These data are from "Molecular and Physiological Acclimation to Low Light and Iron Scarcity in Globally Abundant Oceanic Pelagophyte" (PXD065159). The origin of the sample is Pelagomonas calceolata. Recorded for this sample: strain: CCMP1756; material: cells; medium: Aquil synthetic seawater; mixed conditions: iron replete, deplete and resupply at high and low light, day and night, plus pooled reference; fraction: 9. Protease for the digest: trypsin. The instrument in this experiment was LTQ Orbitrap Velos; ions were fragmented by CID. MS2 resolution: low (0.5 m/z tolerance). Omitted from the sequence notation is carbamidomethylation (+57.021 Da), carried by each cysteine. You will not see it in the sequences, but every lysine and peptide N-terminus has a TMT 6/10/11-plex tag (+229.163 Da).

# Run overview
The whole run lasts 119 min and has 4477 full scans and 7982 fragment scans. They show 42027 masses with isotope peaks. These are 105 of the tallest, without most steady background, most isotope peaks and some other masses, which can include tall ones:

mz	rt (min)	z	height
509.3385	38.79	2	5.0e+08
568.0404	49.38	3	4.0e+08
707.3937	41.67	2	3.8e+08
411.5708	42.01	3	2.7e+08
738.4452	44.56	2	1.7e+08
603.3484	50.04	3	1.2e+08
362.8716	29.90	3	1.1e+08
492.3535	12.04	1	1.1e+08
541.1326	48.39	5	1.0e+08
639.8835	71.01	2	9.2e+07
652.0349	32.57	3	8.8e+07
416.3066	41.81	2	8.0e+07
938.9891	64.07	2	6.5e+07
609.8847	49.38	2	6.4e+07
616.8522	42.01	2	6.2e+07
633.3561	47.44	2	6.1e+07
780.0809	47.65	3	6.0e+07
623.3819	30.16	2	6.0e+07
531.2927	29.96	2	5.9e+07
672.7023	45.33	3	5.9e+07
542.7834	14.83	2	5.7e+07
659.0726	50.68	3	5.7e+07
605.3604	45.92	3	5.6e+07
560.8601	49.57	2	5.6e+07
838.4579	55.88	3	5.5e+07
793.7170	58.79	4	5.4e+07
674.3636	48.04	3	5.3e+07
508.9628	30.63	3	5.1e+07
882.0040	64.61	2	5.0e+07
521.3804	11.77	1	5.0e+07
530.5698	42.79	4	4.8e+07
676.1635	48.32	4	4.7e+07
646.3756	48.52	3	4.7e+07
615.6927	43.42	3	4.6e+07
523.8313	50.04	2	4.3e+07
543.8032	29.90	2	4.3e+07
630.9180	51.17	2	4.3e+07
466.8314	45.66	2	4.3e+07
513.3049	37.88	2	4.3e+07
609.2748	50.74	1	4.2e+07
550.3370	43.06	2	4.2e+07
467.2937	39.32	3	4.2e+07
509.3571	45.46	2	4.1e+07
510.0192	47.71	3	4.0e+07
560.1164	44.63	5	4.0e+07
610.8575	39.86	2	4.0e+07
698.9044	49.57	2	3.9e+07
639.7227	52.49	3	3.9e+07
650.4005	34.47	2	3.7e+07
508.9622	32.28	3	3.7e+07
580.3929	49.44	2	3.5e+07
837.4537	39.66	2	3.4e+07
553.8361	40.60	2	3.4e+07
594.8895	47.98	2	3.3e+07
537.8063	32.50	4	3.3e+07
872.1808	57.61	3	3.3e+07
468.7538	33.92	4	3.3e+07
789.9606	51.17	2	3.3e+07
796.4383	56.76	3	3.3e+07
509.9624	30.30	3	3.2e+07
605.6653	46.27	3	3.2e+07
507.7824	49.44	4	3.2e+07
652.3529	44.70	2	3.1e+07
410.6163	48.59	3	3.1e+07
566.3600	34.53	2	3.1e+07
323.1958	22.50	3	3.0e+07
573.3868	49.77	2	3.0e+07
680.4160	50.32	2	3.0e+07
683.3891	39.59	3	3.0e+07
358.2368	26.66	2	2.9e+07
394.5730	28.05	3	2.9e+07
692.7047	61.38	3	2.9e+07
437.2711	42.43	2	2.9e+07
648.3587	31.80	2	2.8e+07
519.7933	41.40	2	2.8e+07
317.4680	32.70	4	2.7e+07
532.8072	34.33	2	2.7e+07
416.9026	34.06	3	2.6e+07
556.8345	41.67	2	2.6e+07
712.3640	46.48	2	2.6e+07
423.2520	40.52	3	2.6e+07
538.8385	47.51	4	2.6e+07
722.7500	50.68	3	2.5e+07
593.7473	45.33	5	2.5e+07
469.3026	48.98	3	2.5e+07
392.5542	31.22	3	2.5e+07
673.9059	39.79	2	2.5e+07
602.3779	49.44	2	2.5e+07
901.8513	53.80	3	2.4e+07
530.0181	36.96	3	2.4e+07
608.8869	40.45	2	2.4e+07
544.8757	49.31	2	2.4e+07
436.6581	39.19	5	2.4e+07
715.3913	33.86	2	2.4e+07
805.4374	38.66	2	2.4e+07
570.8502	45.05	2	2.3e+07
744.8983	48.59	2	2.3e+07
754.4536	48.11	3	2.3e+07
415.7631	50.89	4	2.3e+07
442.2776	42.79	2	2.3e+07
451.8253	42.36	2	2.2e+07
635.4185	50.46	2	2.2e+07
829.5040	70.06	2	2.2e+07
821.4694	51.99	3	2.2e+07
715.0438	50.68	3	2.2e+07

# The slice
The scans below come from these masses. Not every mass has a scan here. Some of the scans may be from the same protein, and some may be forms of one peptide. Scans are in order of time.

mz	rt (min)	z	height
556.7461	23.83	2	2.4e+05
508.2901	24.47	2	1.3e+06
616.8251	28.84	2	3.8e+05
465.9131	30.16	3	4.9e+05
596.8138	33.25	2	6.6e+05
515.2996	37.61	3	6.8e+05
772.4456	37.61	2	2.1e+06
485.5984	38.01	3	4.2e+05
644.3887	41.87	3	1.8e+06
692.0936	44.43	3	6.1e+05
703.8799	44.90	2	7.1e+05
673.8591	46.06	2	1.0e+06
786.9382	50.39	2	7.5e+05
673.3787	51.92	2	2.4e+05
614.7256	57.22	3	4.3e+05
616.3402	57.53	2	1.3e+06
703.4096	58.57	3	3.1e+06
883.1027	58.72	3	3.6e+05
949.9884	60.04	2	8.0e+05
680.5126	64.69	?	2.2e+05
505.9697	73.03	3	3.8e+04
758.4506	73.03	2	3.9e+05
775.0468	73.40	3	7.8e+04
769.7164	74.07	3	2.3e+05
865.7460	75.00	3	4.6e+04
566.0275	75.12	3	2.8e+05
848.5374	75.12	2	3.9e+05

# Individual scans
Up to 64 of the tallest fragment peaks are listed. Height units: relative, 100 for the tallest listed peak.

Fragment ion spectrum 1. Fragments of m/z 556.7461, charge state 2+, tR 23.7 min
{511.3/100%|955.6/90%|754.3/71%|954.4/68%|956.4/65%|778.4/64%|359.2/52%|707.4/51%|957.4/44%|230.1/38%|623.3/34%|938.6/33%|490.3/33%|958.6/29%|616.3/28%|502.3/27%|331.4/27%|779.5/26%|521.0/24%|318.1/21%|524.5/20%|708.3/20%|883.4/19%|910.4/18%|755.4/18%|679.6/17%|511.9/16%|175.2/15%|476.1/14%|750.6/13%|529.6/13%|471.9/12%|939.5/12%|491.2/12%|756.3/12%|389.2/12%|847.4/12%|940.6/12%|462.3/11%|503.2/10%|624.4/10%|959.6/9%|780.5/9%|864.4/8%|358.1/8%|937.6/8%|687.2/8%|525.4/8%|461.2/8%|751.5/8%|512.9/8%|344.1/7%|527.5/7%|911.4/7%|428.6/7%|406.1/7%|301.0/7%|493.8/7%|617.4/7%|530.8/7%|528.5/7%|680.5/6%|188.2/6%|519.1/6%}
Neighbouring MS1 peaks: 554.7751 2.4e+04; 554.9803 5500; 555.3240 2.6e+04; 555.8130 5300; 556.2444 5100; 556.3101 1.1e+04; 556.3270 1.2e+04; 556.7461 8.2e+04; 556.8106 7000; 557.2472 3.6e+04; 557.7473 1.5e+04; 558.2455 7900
Ranking: {"EMGCACR": "90%"}
Protein: threonine synthase (PCAL00307_LOCUS12747, A0A7S3ZXT9)
Assignments:
mz,ion
175.2,y(1)
331.4,a(1)
359.2,b(1)
389.2,y(3)-NH3
406.1,y(3)
462.3,a(2)
490.3,b(2)
491.2,b(2) isotope
623.3,y(5)
624.4,y(5) isotope
707.4,b(4)
708.3,b(4) isotope
754.3,y(6)
755.4,y(6) isotope
778.4,b(5)
779.5,b(5) isotope
910.4,a(6)

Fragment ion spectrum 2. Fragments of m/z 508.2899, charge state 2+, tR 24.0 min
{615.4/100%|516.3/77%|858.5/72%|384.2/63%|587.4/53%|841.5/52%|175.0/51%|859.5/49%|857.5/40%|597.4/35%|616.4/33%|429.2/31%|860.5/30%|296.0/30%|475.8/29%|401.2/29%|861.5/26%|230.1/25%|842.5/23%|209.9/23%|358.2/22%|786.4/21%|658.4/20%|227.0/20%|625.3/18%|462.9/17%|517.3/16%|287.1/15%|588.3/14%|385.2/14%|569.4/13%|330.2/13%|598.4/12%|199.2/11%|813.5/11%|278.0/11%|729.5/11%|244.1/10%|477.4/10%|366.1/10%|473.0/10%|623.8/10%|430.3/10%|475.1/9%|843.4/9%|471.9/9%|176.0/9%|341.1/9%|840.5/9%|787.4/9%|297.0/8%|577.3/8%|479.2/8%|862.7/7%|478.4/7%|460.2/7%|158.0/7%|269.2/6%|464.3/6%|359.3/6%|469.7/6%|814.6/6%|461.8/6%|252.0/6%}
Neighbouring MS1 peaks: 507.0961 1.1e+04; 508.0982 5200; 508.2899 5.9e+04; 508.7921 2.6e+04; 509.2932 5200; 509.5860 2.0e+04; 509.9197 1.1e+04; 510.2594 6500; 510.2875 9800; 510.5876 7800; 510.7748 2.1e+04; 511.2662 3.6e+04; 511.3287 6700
Ranking: {"GAASVPER": "99%"}
Protein: CTP synthase (PECAL_2P15140, A0A8J2SEQ9)
Assignments:
mz,ion
175.0,y(1)
287.1,b(1) or y(2)-NH3
330.2,a(2)
358.2,b(2)
359.3,b(2) isotope
384.2,y(3)-NH3
385.2,y(3)-NH3 isotope
401.2,y(3)
429.2,b(3)
430.3,b(3) isotope
516.3,b(4)
517.3,b(4) isotope
569.4,y(5)-H2O
587.4,y(5)
588.3,y(5) isotope
597.4,b(5)-H2O
598.4,b(5)-H2O isotope
615.4,b(5)
616.4,b(5) isotope
658.4,y(6)
729.5,y(7)
813.5,a(7)
841.5,b(7)
842.5,b(7) isotope

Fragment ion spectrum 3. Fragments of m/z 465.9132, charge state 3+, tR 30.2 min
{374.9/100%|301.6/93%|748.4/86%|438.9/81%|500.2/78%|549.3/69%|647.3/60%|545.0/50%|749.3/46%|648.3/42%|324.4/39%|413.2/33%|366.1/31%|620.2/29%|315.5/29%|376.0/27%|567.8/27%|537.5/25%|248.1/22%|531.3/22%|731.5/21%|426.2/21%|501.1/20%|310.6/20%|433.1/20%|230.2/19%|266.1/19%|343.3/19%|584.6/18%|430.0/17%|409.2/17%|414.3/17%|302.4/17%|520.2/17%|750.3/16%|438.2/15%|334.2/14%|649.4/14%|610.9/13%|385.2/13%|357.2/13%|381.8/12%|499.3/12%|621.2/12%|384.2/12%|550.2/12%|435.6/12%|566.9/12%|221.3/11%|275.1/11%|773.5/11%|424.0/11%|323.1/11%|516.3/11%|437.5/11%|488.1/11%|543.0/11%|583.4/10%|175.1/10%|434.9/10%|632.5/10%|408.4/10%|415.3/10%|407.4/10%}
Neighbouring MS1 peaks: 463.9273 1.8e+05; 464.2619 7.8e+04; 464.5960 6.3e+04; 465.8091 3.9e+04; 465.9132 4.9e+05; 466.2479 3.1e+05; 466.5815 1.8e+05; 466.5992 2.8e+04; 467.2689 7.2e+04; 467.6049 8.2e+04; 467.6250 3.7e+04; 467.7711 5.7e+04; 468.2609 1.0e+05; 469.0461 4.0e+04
Ranking: {"AM[+15.9949]TVTFSHTR": "99%"}
Protein: 50S ribosomal protein L28 (PCAL00307_LOCUS3000, A0A7S3ZMH3)
Assignments:
mz,ion
175.1,y(1)
324.4,y(5)^2+
374.9,y(6)^2+
413.2,y(3)
500.2,y(4)
501.1,y(4) isotope
549.3,b(3)
550.2,b(3) isotope
647.3,y(5)
748.4,y(6)
749.3,y(6) isotope

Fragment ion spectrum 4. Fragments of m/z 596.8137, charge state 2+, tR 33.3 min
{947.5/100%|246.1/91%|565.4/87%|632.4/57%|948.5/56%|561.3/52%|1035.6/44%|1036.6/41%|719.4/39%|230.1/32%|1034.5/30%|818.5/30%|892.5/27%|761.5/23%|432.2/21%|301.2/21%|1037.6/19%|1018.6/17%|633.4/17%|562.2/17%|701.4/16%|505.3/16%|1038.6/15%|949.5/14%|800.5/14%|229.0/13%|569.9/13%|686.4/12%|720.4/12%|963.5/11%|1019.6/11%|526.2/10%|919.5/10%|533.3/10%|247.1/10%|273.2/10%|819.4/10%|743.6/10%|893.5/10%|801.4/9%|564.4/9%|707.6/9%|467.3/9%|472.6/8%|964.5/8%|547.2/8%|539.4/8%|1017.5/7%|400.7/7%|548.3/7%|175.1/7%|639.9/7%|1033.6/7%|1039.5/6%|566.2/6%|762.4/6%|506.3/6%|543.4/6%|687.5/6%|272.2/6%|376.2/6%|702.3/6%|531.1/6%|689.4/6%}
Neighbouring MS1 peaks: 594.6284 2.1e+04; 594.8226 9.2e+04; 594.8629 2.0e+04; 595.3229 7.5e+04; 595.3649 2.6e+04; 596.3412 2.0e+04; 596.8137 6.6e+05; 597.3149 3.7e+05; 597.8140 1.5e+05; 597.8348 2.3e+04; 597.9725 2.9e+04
Ranking: {"AMEASVEAR": "99%"}
Protein: PH domain-containing protein (PECAL_2P24910, A0A8J2WX48)
Assignments:
mz,ion
175.1,y(1)
246.1,y(2)
272.2,y(5)-H2O^2+
273.2,a(1)
301.2,b(1)
432.2,b(2)
533.3,a(3)
561.3,y(5) or b(3)
632.4,y(6)
633.4,y(6) isotope
701.4,b(5)-H2O
702.3,b(5)-H2O isotope
719.4,b(5)
720.4,b(5) isotope
761.5,y(7)
762.4,y(7) isotope
800.5,b(6)-H2O
818.5,b(6)
819.4,b(6) isotope
892.5,y(8)
893.5,y(8) isotope
919.5,a(7)
947.5,b(7)
948.5,b(7) isotope
1018.6,b(8)
1019.6,b(8) isotope

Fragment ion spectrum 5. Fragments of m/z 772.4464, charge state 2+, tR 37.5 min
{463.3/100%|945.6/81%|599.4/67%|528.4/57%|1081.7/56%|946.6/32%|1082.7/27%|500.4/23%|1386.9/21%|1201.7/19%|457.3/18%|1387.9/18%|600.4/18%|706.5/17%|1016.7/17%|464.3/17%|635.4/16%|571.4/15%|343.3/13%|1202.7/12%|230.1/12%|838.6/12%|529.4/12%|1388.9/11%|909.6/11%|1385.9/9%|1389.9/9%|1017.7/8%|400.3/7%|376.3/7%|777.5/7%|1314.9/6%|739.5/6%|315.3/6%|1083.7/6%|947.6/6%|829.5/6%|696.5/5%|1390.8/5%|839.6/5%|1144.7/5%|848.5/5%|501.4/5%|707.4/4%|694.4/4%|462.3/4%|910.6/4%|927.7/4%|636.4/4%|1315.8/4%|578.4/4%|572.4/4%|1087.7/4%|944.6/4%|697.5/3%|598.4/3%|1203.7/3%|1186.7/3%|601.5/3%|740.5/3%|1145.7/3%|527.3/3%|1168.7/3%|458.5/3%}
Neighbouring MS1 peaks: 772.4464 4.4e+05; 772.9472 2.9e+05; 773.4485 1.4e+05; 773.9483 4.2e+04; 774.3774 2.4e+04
Ranking: {"LGGAAPAAAGDSK": "99%"}
Protein: Uncharacterized protein (PECAL_5P21860, A0A8J2SW68)
Assignments:
mz,ion
315.3,a(1)
343.3,b(1)
376.3,y(1)
400.3,b(2)
457.3,b(3)
458.5,b(3) isotope
463.3,y(2)
464.3,y(2) isotope
528.4,b(4)
529.4,b(4) isotope
571.4,a(5)
578.4,y(3)
599.4,b(5)
600.4,b(5) isotope
635.4,y(4)
636.4,y(4) isotope
696.5,b(6)
706.5,y(5)
707.4,y(5) isotope
739.5,a(7)
777.5,y(6)
838.6,b(8)
839.6,b(8) isotope
848.5,y(7)
909.6,b(9)
910.6,b(9) isotope
927.7,y(8)-H2O
945.6,y(8)
946.6,y(8) isotope
1016.7,y(9)
1017.7,y(9) isotope
1081.7,b(11)
1082.7,b(11) isotope
1087.7,y(10)
1144.7,y(11)
1145.7,y(11) isotope
1168.7,b(12)
1201.7,y(12)
1202.7,y(12) isotope

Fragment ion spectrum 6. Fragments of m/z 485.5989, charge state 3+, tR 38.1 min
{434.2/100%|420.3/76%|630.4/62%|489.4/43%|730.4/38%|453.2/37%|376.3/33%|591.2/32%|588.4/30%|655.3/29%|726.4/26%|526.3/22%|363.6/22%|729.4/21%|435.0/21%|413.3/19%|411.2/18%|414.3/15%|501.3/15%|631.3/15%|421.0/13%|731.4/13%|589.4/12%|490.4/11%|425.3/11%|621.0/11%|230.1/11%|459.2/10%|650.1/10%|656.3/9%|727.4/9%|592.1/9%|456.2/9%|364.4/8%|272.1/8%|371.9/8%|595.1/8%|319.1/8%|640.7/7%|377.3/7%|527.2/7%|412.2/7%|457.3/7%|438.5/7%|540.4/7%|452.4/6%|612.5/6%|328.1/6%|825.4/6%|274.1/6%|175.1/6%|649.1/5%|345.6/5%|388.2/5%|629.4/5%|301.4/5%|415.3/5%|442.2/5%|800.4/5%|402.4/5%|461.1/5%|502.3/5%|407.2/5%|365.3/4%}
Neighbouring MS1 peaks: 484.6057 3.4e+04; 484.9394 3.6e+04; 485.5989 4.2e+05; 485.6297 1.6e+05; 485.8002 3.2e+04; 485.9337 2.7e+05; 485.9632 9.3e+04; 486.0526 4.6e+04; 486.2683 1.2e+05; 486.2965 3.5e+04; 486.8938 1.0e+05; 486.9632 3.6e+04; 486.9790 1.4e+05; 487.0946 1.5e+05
Ranking: {"ASLEVAEDHVR": "99%"}
Protein: PH domain-containing protein (PECAL_2P24910, A0A8J2WX48)
Assignments:
mz,ion
175.1,y(1)
274.1,y(2)
328.1,y(5)^2+
363.6,y(6)^2+
388.2,b(2)
411.2,y(3)
412.2,y(3) isotope
413.3,y(7)^2+
456.2,b(7)-H2O^2+
501.3,b(3)
502.3,b(3) isotope
526.3,y(4)
527.2,y(4) isotope
591.2,b(9)^2+
630.4,b(4)
631.3,b(4) isotope
655.3,y(5)
656.3,y(5) isotope
726.4,y(6)
727.4,y(6) isotope
729.4,b(5)
800.4,b(6)
825.4,y(7)

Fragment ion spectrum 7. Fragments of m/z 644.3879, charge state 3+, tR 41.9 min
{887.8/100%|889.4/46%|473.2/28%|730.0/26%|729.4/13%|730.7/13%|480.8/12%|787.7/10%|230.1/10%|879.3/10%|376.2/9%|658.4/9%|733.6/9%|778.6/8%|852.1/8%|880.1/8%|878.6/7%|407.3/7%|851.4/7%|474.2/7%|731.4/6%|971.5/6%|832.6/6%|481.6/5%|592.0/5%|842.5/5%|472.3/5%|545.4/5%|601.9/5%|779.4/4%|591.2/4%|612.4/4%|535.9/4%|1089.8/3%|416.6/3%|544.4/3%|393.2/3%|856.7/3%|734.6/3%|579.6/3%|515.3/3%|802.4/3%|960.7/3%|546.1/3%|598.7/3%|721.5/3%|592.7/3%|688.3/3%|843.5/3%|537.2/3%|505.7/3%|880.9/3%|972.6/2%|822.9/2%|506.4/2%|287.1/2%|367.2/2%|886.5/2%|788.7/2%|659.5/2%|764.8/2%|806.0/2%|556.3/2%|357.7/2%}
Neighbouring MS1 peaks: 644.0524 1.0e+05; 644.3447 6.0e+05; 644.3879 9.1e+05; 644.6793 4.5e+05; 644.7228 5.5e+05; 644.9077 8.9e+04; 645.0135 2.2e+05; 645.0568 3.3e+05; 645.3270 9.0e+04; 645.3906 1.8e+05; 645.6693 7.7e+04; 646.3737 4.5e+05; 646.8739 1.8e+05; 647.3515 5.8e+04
Ranking: {"GADANALEQVKK": "99%"}
Protein: PCI domain-containing protein (PCAL00307_LOCUS21293, A0A7S4EDS4)
Assignments:
mz,ion
287.1,b(1)
376.2,y(1)
473.2,b(3)
474.2,b(3) isotope
480.8,y(4)^2+
544.4,b(4)
601.9,y(6)^2+
658.4,b(5)
659.5,b(5) isotope
729.4,b(6)
730.0,y(9)^2+
733.6,y(2)
734.6,y(2) isotope
778.6,b(11)^2+
787.7,y(10)^2+
832.6,y(3)
842.5,b(7)
843.5,b(7) isotope
960.7,y(4)
971.5,b(8)
972.6,b(8) isotope
1089.8,y(5)

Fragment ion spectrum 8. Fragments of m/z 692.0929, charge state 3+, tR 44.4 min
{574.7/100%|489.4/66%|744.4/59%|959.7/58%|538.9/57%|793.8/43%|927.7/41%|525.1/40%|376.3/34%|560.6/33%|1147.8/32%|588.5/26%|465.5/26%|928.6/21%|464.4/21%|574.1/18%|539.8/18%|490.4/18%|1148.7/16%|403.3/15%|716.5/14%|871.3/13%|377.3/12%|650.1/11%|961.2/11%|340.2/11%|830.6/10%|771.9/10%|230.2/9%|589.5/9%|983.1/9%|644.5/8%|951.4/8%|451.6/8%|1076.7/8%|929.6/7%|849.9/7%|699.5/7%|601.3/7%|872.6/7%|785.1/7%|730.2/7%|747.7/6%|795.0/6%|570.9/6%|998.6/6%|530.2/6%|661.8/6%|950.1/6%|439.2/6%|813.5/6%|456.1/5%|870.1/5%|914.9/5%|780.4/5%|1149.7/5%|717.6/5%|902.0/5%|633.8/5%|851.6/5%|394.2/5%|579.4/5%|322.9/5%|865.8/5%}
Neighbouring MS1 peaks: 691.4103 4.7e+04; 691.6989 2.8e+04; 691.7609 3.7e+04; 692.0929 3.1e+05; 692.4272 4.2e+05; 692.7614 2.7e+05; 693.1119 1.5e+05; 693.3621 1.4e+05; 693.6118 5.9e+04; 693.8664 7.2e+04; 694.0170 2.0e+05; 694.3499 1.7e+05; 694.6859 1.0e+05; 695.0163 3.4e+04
Ranking: {"GKPSTFAPNQVIK": "99%"}
Protein: peptidylprolyl isomerase (PECAL_1P10620, A0A8J2S6H1)
Assignments:
mz,ion
322.9,b(2)^2+
376.3,y(1)
377.3,y(1) isotope
464.4,y(6)^2+
465.5,b(5)^2+
489.4,y(2)
490.4,y(2) isotope
538.9,b(6)^2+
574.7,b(7)^2+
588.5,y(3)
589.5,y(3) isotope
644.5,b(2)
699.5,y(4)-NH3
716.5,y(4)
717.6,y(4) isotope
744.4,b(10)^2+
793.8,b(11)^2+
813.5,y(5)-NH3
830.6,y(5)
927.7,y(6)
928.6,y(6) isotope
929.6,b(5)
998.6,y(7)
1076.7,b(6)
1147.8,b(7)
1148.7,b(7) isotope

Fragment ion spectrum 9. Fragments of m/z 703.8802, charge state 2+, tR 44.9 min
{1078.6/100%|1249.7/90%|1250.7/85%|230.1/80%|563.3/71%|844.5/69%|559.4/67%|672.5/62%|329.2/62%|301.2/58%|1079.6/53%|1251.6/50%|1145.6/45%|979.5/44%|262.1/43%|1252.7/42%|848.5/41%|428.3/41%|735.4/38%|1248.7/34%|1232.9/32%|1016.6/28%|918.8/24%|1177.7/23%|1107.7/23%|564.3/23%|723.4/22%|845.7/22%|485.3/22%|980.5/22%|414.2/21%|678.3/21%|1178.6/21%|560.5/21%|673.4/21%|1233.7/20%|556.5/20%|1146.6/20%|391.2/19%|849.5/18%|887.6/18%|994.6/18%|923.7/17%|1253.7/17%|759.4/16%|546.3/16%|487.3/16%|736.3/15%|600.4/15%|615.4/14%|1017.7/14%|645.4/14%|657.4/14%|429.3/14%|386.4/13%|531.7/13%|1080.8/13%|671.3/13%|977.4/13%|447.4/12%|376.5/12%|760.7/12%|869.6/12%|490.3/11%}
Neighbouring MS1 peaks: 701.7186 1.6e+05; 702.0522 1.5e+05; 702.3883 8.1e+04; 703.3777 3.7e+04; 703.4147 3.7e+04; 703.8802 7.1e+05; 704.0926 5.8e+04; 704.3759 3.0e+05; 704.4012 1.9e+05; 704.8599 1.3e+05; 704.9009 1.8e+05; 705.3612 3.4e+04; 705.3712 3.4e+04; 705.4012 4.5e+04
Ranking: {"VVMLSQEESR": "99%"}
Protein: Clp R domain-containing protein (PCAL00307_LOCUS1198, A0A7S3ZK17)
Assignments:
mz,ion
262.1,y(2)
301.2,a(1)
329.2,b(1)
391.2,y(3)
428.3,b(2)
429.3,b(2) isotope
490.3,y(8)^2+
559.4,b(3)
560.5,b(3) isotope
672.5,b(4)
673.4,b(4) isotope
735.4,y(6)
736.3,y(6) isotope
759.4,b(5)
848.5,y(7)
849.5,y(7) isotope
869.6,b(6)-H2O
887.6,b(6)
979.5,y(8)
980.5,y(8) isotope
1016.6,b(7)
1017.7,b(7) isotope
1078.6,y(9)
1079.6,y(9) isotope
1145.6,b(8)
1146.6,b(8) isotope

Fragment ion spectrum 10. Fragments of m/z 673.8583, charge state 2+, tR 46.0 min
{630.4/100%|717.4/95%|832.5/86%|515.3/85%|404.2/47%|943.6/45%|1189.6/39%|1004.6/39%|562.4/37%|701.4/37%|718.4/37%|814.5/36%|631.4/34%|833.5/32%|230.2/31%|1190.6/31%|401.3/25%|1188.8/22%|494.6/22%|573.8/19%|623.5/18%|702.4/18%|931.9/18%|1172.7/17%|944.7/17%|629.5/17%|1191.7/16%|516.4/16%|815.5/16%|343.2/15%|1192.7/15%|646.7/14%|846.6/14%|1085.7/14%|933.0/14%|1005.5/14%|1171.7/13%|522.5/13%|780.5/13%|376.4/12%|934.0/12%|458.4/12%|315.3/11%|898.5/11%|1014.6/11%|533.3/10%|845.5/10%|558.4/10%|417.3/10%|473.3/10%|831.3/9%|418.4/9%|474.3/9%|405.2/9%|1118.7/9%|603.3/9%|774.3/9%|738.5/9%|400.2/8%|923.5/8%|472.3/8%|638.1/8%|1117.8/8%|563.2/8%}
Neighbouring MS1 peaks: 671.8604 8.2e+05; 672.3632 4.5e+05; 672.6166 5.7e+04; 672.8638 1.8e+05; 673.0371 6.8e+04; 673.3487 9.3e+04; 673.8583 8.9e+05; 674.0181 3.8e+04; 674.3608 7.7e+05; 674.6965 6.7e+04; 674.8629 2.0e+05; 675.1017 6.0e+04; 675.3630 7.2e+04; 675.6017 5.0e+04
Ranking: {"IGDDALEAASR": "99%"}
Protein: Clp R domain-containing protein (PCAL00307_LOCUS1198, A0A7S3ZK17)
Assignments:
mz,ion
315.3,a(1)
343.2,b(1)
400.2,b(2)
404.2,y(4)
405.2,y(4) isotope
515.3,b(3)
533.3,y(5)
630.4,b(4)
631.4,b(4) isotope
701.4,b(5)
702.4,b(5) isotope
717.4,y(7)
718.4,y(7) isotope
814.5,b(6)
832.5,y(8)
833.5,y(8) isotope
943.6,b(7)
944.7,b(7) isotope
1004.6,y(10)
1005.5,y(10) isotope
1014.6,b(8)
1085.7,b(9)
1172.7,b(10)

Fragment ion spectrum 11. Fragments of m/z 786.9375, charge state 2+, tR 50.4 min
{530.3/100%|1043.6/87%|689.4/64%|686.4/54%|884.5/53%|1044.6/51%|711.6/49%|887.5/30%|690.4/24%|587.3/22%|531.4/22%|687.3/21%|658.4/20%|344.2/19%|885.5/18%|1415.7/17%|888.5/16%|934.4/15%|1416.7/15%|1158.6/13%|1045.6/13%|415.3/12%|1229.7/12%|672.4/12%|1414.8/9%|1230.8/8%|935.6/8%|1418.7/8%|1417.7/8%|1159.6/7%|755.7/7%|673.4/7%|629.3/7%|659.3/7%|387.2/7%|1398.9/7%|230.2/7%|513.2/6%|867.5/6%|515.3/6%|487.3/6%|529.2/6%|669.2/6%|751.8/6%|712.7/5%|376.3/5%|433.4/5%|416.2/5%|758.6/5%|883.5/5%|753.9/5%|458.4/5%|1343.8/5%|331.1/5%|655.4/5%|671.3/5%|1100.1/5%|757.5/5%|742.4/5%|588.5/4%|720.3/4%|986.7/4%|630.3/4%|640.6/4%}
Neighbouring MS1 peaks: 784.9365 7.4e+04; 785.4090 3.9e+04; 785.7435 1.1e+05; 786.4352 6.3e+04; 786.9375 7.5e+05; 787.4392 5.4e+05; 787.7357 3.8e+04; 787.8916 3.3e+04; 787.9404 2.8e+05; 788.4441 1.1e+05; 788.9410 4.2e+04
Ranking: {"NADGVVVPGGFGVR": "99%"}
Protein: CTP synthase (PECAL_2P15140, A0A8J2SEQ9)
Assignments:
mz,ion
331.1,y(3)
344.2,b(1)
387.2,a(2)
415.3,b(2)
513.2,b(3)-NH3
530.3,b(3)
531.4,b(3) isotope
587.3,b(4)
588.5,b(4) isotope
658.4,a(5)
669.2,b(5)-NH3
671.3,y(7)-H2O
672.4,y(7)-NH3
686.4,b(5)
687.3,b(5) isotope
689.4,y(7)
690.4,y(7) isotope
757.5,a(6)
867.5,b(7)-NH3
884.5,b(7)
885.5,b(7) isotope
887.5,y(9)
888.5,y(9) isotope
986.7,y(10)
1043.6,y(11)
1044.6,y(11) isotope
1158.6,y(12)
1159.6,y(12) isotope
1229.7,y(13)
1230.8,y(13) isotope

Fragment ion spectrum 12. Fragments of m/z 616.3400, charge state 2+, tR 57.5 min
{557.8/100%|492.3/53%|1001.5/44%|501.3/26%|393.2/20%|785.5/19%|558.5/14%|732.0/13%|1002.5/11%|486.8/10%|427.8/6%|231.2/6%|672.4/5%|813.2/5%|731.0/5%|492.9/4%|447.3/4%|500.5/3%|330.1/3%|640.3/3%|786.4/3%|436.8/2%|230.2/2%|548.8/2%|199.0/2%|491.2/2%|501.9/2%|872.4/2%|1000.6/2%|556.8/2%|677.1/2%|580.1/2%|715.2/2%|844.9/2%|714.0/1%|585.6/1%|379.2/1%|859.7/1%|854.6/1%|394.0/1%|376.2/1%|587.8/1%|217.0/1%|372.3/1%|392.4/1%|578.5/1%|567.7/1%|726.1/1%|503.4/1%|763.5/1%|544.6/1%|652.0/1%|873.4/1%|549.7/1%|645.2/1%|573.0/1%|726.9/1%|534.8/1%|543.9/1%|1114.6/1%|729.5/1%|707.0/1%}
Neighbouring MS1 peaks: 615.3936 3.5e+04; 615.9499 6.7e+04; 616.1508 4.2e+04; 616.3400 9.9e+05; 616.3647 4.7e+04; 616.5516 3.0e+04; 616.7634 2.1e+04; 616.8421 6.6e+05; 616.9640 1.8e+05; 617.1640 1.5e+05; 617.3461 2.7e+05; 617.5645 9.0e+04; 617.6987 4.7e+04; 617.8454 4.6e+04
Ranking: {"AAQGDISELV": "99%"}
Protein: peptidylprolyl isomerase (PECAL_1P10620, A0A8J2S6H1)
Assignments:
mz,ion
231.2,y(2)
447.3,y(4)
500.5,b(3)
672.4,b(5)
785.5,b(6)
786.4,b(6) isotope
1001.5,b(8)
1002.5,b(8) isotope

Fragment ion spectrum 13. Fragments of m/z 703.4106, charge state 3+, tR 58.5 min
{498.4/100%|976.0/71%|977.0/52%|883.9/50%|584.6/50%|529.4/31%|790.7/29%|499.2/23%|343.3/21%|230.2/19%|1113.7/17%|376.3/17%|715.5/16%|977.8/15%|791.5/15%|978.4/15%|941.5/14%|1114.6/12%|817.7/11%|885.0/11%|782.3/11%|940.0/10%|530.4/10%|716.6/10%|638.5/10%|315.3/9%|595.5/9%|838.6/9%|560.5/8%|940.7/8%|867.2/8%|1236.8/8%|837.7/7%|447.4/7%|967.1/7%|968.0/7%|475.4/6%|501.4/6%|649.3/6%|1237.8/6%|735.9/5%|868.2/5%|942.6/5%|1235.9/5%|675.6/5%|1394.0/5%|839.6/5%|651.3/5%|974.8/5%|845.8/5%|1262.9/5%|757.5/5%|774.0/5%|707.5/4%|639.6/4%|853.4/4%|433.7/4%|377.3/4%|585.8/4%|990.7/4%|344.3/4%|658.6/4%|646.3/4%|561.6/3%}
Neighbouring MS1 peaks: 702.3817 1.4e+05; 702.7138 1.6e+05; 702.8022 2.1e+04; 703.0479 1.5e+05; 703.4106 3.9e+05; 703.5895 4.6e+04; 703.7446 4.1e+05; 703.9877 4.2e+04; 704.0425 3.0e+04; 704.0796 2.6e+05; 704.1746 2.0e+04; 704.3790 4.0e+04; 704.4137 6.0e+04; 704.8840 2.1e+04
Ranking: {"LWWPEGDKYVK": "99%"}
Protein: 50S ribosomal protein L28 (PCAL00307_LOCUS3000, A0A7S3ZMH3)
Assignments:
mz,ion
315.3,a(1)
343.3,b(1)
376.3,y(1)
377.3,y(1) isotope
475.4,y(2)
498.4,y(4)^2+
501.4,a(2)
529.4,b(2)
530.4,b(2) isotope
584.6,y(6)^2+
638.5,y(3)
639.6,y(3) isotope
715.5,b(3)
735.9,b(8)^2+
790.7,y(9)^2+
817.7,b(9)^2+
867.2,b(10)^2+
883.9,y(10)^2+
941.5,b(5)
942.6,b(5) isotope
1113.7,b(7)
1114.6,b(7) isotope
1394.0,y(8)

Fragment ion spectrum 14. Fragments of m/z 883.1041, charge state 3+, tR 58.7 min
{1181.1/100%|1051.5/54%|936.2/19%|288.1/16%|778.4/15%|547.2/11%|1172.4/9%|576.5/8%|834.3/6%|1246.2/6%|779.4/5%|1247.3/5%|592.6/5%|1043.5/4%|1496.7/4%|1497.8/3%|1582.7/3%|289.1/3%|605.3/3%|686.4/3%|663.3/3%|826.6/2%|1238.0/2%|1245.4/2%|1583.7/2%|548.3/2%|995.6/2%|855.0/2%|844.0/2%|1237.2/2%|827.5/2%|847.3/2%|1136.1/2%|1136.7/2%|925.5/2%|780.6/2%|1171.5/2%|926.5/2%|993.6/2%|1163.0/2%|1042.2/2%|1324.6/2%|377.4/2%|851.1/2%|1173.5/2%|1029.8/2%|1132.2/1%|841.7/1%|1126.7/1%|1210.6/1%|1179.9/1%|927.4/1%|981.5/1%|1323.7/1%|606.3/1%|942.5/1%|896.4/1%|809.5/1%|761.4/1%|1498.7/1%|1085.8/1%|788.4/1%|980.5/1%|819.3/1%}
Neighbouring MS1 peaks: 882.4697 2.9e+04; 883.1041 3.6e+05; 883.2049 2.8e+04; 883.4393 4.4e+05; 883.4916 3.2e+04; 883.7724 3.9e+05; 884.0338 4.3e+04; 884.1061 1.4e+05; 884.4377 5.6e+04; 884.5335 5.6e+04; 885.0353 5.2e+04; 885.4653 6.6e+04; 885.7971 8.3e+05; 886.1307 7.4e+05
Ranking: {"FTNADFSNGVVDRVSFDGSDLR": "99%"}
Protein: Pentapeptide repeat-containing protein (PECAL_3P06640, A0A8J2SQC9)
Assignments:
mz,ion
288.1,y(2)
547.2,y(5)
548.3,y(5) isotope
576.5,y(10)^2+
663.3,b(4)
778.4,b(5)
779.4,b(5) isotope
1172.4,b(20)-NH3^2+
1237.2,b(21)^2+
1496.7,b(12)
1497.8,b(12) isotope

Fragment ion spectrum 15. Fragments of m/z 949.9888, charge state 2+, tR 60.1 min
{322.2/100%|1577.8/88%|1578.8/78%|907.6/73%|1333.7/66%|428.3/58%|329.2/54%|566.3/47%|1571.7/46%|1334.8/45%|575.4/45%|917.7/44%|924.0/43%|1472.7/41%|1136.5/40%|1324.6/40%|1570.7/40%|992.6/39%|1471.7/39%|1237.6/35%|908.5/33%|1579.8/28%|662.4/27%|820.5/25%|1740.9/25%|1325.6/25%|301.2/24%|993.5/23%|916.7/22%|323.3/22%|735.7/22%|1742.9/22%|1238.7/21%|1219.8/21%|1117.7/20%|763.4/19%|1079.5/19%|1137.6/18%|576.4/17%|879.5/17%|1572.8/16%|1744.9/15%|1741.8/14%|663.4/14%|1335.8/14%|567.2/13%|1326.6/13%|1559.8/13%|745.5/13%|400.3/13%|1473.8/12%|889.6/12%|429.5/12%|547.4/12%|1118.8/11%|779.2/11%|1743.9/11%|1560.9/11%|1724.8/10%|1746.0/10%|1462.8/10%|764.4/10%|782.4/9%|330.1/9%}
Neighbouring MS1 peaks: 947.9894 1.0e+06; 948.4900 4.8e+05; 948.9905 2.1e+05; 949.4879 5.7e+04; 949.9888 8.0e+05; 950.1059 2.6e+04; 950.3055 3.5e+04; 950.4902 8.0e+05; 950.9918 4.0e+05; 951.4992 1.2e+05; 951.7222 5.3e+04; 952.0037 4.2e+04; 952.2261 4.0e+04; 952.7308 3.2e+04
Ranking: {"VVFSTGSPLTDEDFR": "99%"}
Protein: AMP-dependent synthetase/ligase domain-containing protein (PECAL_4P07000, A0A8J2X0F1)
Assignments:
mz,ion
301.2,a(1)
322.2,y(2)
329.2,b(1)
400.3,a(2)
428.3,b(2)
429.5,b(2) isotope
547.4,a(3)
566.3,y(4)
567.2,y(4) isotope
575.4,b(3)
576.4,b(3) isotope
662.4,b(4)
663.4,b(4) isotope
745.5,b(5)-H2O
763.4,b(5)
764.4,b(5) isotope
782.4,y(6)
820.5,b(6)
879.5,a(7)
889.6,b(7)-H2O
907.6,b(7)
908.5,b(7) isotope
992.6,y(8)
993.5,y(8) isotope
1079.5,y(9)
1117.7,b(9)
1118.8,b(9) isotope
1136.5,y(10)
1137.6,y(10) isotope
1237.6,y(11)
1238.7,y(11) isotope
1324.6,y(12)
1325.6,y(12) isotope
1333.7,b(11)
1334.8,b(11) isotope
1462.8,b(12)
1471.7,y(13)
1472.7,y(13) isotope
1559.8,b(13)-H2O
1560.9,b(13)-H2O isotope
1570.7,y(14)
1571.7,y(14) isotope
1577.8,b(13)
1578.8,b(13) isotope
1724.8,b(14)

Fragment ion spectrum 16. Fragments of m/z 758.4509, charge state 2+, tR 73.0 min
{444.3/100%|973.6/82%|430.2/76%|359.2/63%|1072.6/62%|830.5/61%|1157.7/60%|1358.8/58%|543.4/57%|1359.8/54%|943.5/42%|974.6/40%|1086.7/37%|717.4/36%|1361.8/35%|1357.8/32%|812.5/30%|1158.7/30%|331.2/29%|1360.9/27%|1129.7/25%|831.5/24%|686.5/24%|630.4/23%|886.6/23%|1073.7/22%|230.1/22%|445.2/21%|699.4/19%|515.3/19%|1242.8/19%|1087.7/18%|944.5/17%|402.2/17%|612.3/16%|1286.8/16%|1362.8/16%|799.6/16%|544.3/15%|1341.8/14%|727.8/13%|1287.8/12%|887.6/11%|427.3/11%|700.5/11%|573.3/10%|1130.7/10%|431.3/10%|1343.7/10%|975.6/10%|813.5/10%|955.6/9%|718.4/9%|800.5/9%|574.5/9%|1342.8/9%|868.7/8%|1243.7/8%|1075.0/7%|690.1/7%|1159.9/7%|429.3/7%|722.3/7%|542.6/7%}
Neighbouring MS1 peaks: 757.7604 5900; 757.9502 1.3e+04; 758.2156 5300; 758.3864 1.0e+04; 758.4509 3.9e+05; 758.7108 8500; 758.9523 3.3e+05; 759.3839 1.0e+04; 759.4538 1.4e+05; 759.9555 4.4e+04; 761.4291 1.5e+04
Ranking: {"EAISSLIEGLVR": "99%"}
Protein: RING-type E3 ubiquitin transferase (PECAL_1P09230, A0A8J2WT95)
Assignments:
mz,ion
331.2,a(1)
359.2,b(1)
402.2,a(2)
427.3,y(4)-NH3
430.2,b(2)
431.3,b(2) isotope
444.3,y(4)
445.2,y(4) isotope
515.3,a(3)
543.4,b(3)
544.3,b(3) isotope
573.3,y(5)
630.4,b(4)
686.5,y(6)
699.4,b(5)-H2O
700.5,b(5)-H2O isotope
717.4,b(5)
718.4,b(5) isotope
799.6,y(7)
800.5,y(7) isotope
812.5,b(6)-H2O
813.5,b(6)-H2O isotope
830.5,b(6)
831.5,b(6) isotope
886.6,y(8)
887.6,y(8) isotope
943.5,b(7)
944.5,b(7) isotope
955.6,y(9)-H2O
973.6,y(9)
974.6,y(9) isotope
1072.6,b(8)
1073.7,b(8) isotope
1086.7,y(10)
1087.7,y(10) isotope
1129.7,b(9)
1130.7,b(9) isotope
1157.7,y(11)
1158.7,y(11) isotope
1242.8,b(10)
1243.7,b(10) isotope
1341.8,b(11)
1342.8,b(11) isotope

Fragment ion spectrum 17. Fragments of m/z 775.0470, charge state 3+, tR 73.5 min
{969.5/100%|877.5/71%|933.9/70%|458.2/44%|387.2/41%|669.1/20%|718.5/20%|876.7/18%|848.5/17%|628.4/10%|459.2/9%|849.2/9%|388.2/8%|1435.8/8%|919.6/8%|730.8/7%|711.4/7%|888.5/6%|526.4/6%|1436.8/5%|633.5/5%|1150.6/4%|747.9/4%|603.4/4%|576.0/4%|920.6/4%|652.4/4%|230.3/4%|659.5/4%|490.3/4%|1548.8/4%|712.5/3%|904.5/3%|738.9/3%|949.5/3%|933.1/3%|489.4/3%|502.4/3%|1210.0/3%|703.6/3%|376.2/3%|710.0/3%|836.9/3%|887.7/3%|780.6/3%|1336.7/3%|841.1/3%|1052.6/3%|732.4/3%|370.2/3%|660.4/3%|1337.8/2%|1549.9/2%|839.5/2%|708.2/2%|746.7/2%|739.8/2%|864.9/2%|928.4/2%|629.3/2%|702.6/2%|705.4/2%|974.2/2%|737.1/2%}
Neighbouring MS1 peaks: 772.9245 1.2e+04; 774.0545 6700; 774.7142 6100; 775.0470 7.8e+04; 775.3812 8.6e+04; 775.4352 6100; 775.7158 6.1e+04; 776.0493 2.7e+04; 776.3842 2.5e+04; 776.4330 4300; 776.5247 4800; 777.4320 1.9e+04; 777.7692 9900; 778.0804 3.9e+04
Ranking: {"GGVEDCGFVDAVLM[+15.9949]GLAPDR": "99%"}
Protein: threonine synthase (PCAL00307_LOCUS12747, A0A7S3ZXT9)
Assignments:
mz,ion
370.2,y(3)-NH3
387.2,y(3)
388.2,y(3) isotope
458.2,y(4)
459.2,y(4) isotope
628.4,y(6)
629.3,y(6) isotope
633.5,b(10)^2+
669.1,b(11)^2+
718.5,b(12)^2+
738.9,y(14)^2+
839.5,b(14)-H2O^2+
848.5,b(14)^2+
876.7,y(16)^2+
888.5,y(8)
904.5,b(7)
933.9,b(16)^2+
1150.6,b(9)
1336.7,b(11)
1337.8,b(11) isotope
1435.8,b(12)
1436.8,b(12) isotope
1548.8,b(13)
1549.9,b(13) isotope

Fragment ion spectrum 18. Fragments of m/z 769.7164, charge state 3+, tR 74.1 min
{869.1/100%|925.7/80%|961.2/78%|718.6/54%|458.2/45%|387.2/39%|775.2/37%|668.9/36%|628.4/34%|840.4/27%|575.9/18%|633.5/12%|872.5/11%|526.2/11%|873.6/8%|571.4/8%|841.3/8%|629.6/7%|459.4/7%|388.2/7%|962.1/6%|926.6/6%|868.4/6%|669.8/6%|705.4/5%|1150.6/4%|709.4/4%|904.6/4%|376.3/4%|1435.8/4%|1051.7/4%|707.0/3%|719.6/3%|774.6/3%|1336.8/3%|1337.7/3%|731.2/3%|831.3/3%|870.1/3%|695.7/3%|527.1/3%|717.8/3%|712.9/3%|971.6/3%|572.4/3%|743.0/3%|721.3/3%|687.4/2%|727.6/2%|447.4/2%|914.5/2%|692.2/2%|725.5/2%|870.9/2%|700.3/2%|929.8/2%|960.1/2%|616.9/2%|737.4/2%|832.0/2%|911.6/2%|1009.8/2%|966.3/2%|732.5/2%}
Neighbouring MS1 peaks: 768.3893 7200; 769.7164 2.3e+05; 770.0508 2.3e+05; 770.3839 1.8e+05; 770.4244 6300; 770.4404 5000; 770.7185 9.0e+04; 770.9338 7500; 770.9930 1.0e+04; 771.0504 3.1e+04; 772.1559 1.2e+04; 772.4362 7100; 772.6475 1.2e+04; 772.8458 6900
Relative to scan 17, the neutral mass is about 15.99 Da lighter. Recurring here: scan 17's b(10)^2+, b(11), b(11)^2+, b(12), b(12)^2+, y(3), y(4) and y(6). Shifted by that mass, divided by the ion's charge: that scan's b(14)^2+ to 840.4, b(16)^2+ to 925.7, y(8) to 872.5.
Ranking: {"GGVEDCGFVDAVLMGLAPDR": "99%"}
Protein: threonine synthase (PCAL00307_LOCUS12747, A0A7S3ZXT9)
Assignments:
mz,ion
387.2,y(3)
388.2,y(3) isotope
458.2,y(4)
459.4,y(4) isotope
526.2,b(8)^2+
571.4,y(5)
575.9,b(9)^2+
628.4,y(6)
629.6,y(6) isotope
633.5,b(10)^2+
668.9,b(11)^2+
687.4,b(5)
709.4,b(12)-H2O^2+
718.6,b(12)^2+
775.2,b(13)^2+
840.4,b(14)^2+
869.1,b(15)^2+
872.5,y(8)
873.6,y(8) isotope
904.6,b(7)
925.7,b(16)^2+
961.2,b(17)^2+
971.6,y(9)
1150.6,b(9)
1336.8,b(11)
1337.7,b(11) isotope
1435.8,b(12)

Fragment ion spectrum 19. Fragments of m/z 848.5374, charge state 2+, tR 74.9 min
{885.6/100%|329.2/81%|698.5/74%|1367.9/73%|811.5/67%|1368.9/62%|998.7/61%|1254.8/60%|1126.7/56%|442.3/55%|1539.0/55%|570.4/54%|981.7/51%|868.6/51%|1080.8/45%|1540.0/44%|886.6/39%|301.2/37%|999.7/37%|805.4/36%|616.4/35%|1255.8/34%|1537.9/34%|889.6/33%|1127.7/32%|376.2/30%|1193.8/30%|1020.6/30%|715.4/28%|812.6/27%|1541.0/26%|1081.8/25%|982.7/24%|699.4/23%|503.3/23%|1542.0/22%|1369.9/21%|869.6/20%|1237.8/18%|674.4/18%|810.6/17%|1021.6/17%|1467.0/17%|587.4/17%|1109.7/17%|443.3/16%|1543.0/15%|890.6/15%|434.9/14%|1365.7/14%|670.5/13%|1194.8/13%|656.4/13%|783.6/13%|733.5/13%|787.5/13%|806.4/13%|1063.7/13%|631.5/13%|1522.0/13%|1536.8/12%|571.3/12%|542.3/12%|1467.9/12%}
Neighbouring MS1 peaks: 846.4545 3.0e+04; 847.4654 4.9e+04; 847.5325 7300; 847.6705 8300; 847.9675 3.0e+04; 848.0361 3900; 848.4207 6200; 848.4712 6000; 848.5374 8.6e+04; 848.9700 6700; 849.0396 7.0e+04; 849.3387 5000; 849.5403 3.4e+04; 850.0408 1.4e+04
Ranking: {"VLQQLGLVISQIR": "99%"}
Protein: Clp R domain-containing protein (PCAL00307_LOCUS1198, A0A7S3ZK17)
Assignments:
mz,ion
301.2,a(1)
329.2,b(1)
442.3,b(2)
443.3,b(2) isotope
503.3,y(4)
542.3,a(3)
570.4,b(3)
571.3,b(3) isotope
616.4,y(5)
670.5,a(4)
698.5,b(4)
699.4,b(4) isotope
715.4,y(6)
783.6,a(5)
810.6,y(7)-H2O
811.5,b(5)
812.6,b(5) isotope
868.6,b(6)
869.6,b(6) isotope
885.6,y(8)
886.6,y(8) isotope
981.7,b(7)
982.7,b(7) isotope
998.7,y(9)
999.7,y(9) isotope
1063.7,b(8)-NH3
1080.8,b(8)
1081.8,b(8) isotope
1109.7,y(10)-NH3
1126.7,y(10)
1127.7,y(10) isotope
1193.8,b(9)
1194.8,b(9) isotope
1237.8,y(11)-NH3
1254.8,y(11)
1255.8,y(11) isotope
1367.9,y(12)
1368.9,y(12) isotope
1522.0,b(12)

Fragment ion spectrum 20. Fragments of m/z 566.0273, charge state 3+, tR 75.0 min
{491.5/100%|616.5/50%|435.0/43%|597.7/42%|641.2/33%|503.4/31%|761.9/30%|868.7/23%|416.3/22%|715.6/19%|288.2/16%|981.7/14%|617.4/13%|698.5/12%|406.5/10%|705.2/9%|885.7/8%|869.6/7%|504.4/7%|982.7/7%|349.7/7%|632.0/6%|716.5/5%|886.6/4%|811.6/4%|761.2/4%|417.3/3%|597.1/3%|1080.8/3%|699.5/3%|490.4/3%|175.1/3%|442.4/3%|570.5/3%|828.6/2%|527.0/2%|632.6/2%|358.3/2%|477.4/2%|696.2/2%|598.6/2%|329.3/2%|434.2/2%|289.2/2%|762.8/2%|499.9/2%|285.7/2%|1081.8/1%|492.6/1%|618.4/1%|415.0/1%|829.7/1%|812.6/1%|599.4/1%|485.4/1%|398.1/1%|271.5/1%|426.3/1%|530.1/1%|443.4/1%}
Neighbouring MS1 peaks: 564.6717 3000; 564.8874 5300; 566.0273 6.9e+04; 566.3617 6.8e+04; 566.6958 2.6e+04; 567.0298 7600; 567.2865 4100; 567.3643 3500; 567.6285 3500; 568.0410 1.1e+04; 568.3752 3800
Same neutral mass as scan 19, in a different charge state and at about the same time. Recurring here: scan 19's b(5), b(6), b(7), b(8), y(4), y(5), y(6) and y(8).
Ranking: {"VLQQLGLVISQIR": "99%"}
Protein: Clp R domain-containing protein (PCAL00307_LOCUS1198, A0A7S3ZK17)
Assignments:
mz,ion
175.1,y(1)
288.2,y(2)
329.3,b(1)
358.3,y(6)^2+
406.5,b(5)^2+ or y(7)-NH3^2+
416.3,y(3)
417.3,y(3) isotope
435.0,b(6)^2+
442.4,b(2)
443.4,b(2) isotope
491.5,b(7)^2+
503.4,y(4)
504.4,y(4) isotope
570.5,b(3)
597.7,b(9)^2+
616.5,y(5)
617.4,y(5) isotope
632.0,b(10)-H2O^2+
641.2,b(10)^2+
696.2,b(11)-H2O^2+
698.5,b(4)
699.5,b(4) isotope
705.2,b(11)^2+
715.6,y(6)
716.5,y(6) isotope
761.9,b(12)^2+
811.6,b(5)
812.6,b(5) isotope
828.6,y(7)
829.7,y(7) isotope
868.7,b(6)
869.6,b(6) isotope
885.7,y(8)
886.6,y(8) isotope
981.7,b(7)
982.7,b(7) isotope
1080.8,b(8)
1081.8,b(8) isotope

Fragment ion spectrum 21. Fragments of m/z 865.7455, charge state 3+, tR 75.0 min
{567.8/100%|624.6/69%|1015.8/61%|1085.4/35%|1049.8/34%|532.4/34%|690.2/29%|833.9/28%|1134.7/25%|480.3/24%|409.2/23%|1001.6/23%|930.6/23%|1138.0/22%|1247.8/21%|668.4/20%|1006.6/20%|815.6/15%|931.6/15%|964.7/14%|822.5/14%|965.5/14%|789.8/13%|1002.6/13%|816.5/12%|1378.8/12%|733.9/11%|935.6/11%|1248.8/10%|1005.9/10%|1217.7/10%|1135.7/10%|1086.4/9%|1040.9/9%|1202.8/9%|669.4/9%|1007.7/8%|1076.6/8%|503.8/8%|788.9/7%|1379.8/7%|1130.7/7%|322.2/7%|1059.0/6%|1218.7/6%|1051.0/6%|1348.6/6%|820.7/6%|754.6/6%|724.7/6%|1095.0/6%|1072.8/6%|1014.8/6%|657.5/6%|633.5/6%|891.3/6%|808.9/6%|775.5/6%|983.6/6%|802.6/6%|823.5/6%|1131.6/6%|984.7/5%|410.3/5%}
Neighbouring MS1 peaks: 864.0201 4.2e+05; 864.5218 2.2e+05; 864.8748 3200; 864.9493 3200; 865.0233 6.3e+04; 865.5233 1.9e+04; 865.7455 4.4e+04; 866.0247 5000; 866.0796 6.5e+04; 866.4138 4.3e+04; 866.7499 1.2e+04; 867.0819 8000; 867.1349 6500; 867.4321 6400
Ranking: {"SADGFDLAGAIMSEADFTSASFR": "99%"}
Protein: Pentapeptide repeat-containing protein (PECAL_3P06640, A0A8J2SQC9)
Assignments:
mz,ion
322.2,y(2)
409.2,y(3)
410.3,y(3) isotope
480.3,y(4)
532.4,a(4) or b(9)^2+
567.8,b(10)^2+
624.6,b(11)^2+
668.4,y(6)
669.4,y(6) isotope
690.2,b(12)^2+
724.7,b(13)-H2O^2+
815.6,y(7)
822.5,b(6)
823.5,b(6) isotope
891.3,b(16)^2+
930.6,y(8)
931.6,y(8) isotope
935.6,b(7)
964.7,b(17)^2+
983.6,y(9)-H2O
1001.6,y(9)
1002.6,y(9) isotope
1006.6,b(8)
1007.7,b(8) isotope
1049.8,b(19)-H2O^2+
1085.4,b(20)-H2O^2+
1130.7,y(10)
1131.6,y(10) isotope
1134.7,b(10)
1135.7,b(10) isotope
1138.0,b(21)^2+
1217.7,y(11)
1218.7,y(11) isotope
1247.8,b(11)
1248.8,b(11) isotope
1348.6,y(12)
1378.8,b(12)
1379.8,b(12) isotope

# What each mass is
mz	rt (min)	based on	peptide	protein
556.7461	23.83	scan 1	EMGCACR	threonine synthase (A0A7S3ZXT9)
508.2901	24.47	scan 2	GAASVPER	CTP synthase (A0A8J2SEQ9)
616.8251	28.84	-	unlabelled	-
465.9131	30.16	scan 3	AM[+15.9949]TVTFSHTR	50S ribosomal protein L28 (A0A7S3ZMH3)
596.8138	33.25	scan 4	AMEASVEAR	PH domain-containing protein (A0A8J2WX48)
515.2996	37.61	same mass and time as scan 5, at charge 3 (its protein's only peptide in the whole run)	LGGAAPAAAGDSK	Uncharacterized protein (A0A8J2SW68) (rests on one peptide)
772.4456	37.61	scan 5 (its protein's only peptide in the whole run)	LGGAAPAAAGDSK	Uncharacterized protein (A0A8J2SW68) (rests on one peptide)
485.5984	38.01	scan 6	ASLEVAEDHVR	PH domain-containing protein (A0A8J2WX48)
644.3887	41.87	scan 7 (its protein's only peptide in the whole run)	GADANALEQVKK	PCI domain-containing protein (A0A7S4EDS4) (rests on one peptide)
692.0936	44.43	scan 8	GKPSTFAPNQVIK	peptidylprolyl isomerase (A0A8J2S6H1)
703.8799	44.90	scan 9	VVMLSQEESR	Clp R domain-containing protein (A0A7S3ZK17)
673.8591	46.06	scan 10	IGDDALEAASR	Clp R domain-containing protein (A0A7S3ZK17)
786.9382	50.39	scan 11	NADGVVVPGGFGVR	CTP synthase (A0A8J2SEQ9)
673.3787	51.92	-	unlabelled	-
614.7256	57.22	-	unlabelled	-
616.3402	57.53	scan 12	AAQGDISELV	peptidylprolyl isomerase (A0A8J2S6H1)
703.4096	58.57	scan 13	LWWPEGDKYVK	50S ribosomal protein L28 (A0A7S3ZMH3)
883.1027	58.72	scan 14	FTNADFSNGVVDRVSFDGSDLR	Pentapeptide repeat-containing protein (A0A8J2SQC9)
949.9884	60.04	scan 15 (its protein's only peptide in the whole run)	VVFSTGSPLTDEDFR	AMP-dependent synthetase/ligase domain-containing protein (A0A8J2X0F1) (rests on one peptide)
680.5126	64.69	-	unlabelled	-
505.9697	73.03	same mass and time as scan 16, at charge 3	EAISSLIEGLVR	RING-type E3 ubiquitin transferase (A0A8J2WT95)
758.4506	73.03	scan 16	EAISSLIEGLVR	RING-type E3 ubiquitin transferase (A0A8J2WT95)
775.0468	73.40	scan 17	GGVEDCGFVDAVLM[+15.9949]GLAPDR	threonine synthase (A0A7S3ZXT9)
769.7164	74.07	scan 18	GGVEDCGFVDAVLMGLAPDR	threonine synthase (A0A7S3ZXT9)
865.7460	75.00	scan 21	SADGFDLAGAIMSEADFTSASFR	Pentapeptide repeat-containing protein (A0A8J2SQC9)
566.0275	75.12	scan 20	VLQQLGLVISQIR	Clp R domain-containing protein (A0A7S3ZK17)
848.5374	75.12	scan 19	VLQQLGLVISQIR	Clp R domain-containing protein (A0A7S3ZK17)

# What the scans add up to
- Scans 1, 17 and 18: 2 peptides of threonine synthase (PCAL00307_LOCUS12747, A0A7S3ZXT9). These scans cover residues 8-27 and 270-276 of its 482 residues.
- Scans 2 and 11: 2 peptides of CTP synthase (PECAL_2P15140, A0A8J2SEQ9). These scans cover residues 386-399 and 502-509 of its 606 residues.
- Scans 3 and 13: 2 peptides of 50S ribosomal protein L28 (PCAL00307_LOCUS3000, A0A7S3ZMH3). These scans cover residues 152-161 and 175-185 of its 217 residues.
- Scans 4 and 6: 2 peptides of PH domain-containing protein (PECAL_2P24910, A0A8J2WX48). These scans cover residues 742-752 and 1282-1290 of its 1712 residues.
- Scans 8 and 12: 2 peptides of peptidylprolyl isomerase (PECAL_1P10620, A0A8J2S6H1). These scans cover residues 67-79 and 334-343 of its 343 residues.
- Scans 9, 10, 19 and 20: 3 peptides of Clp R domain-containing protein (PCAL00307_LOCUS1198, A0A7S3ZK17). These scans cover residues 12-21, 123-135 and 368-378 of its 833 residues.
- Scans 14 and 21: 2 peptides of Pentapeptide repeat-containing protein (PECAL_3P06640, A0A8J2SQC9). These scans cover residues 96-118 and 132-153 of its 215 residues.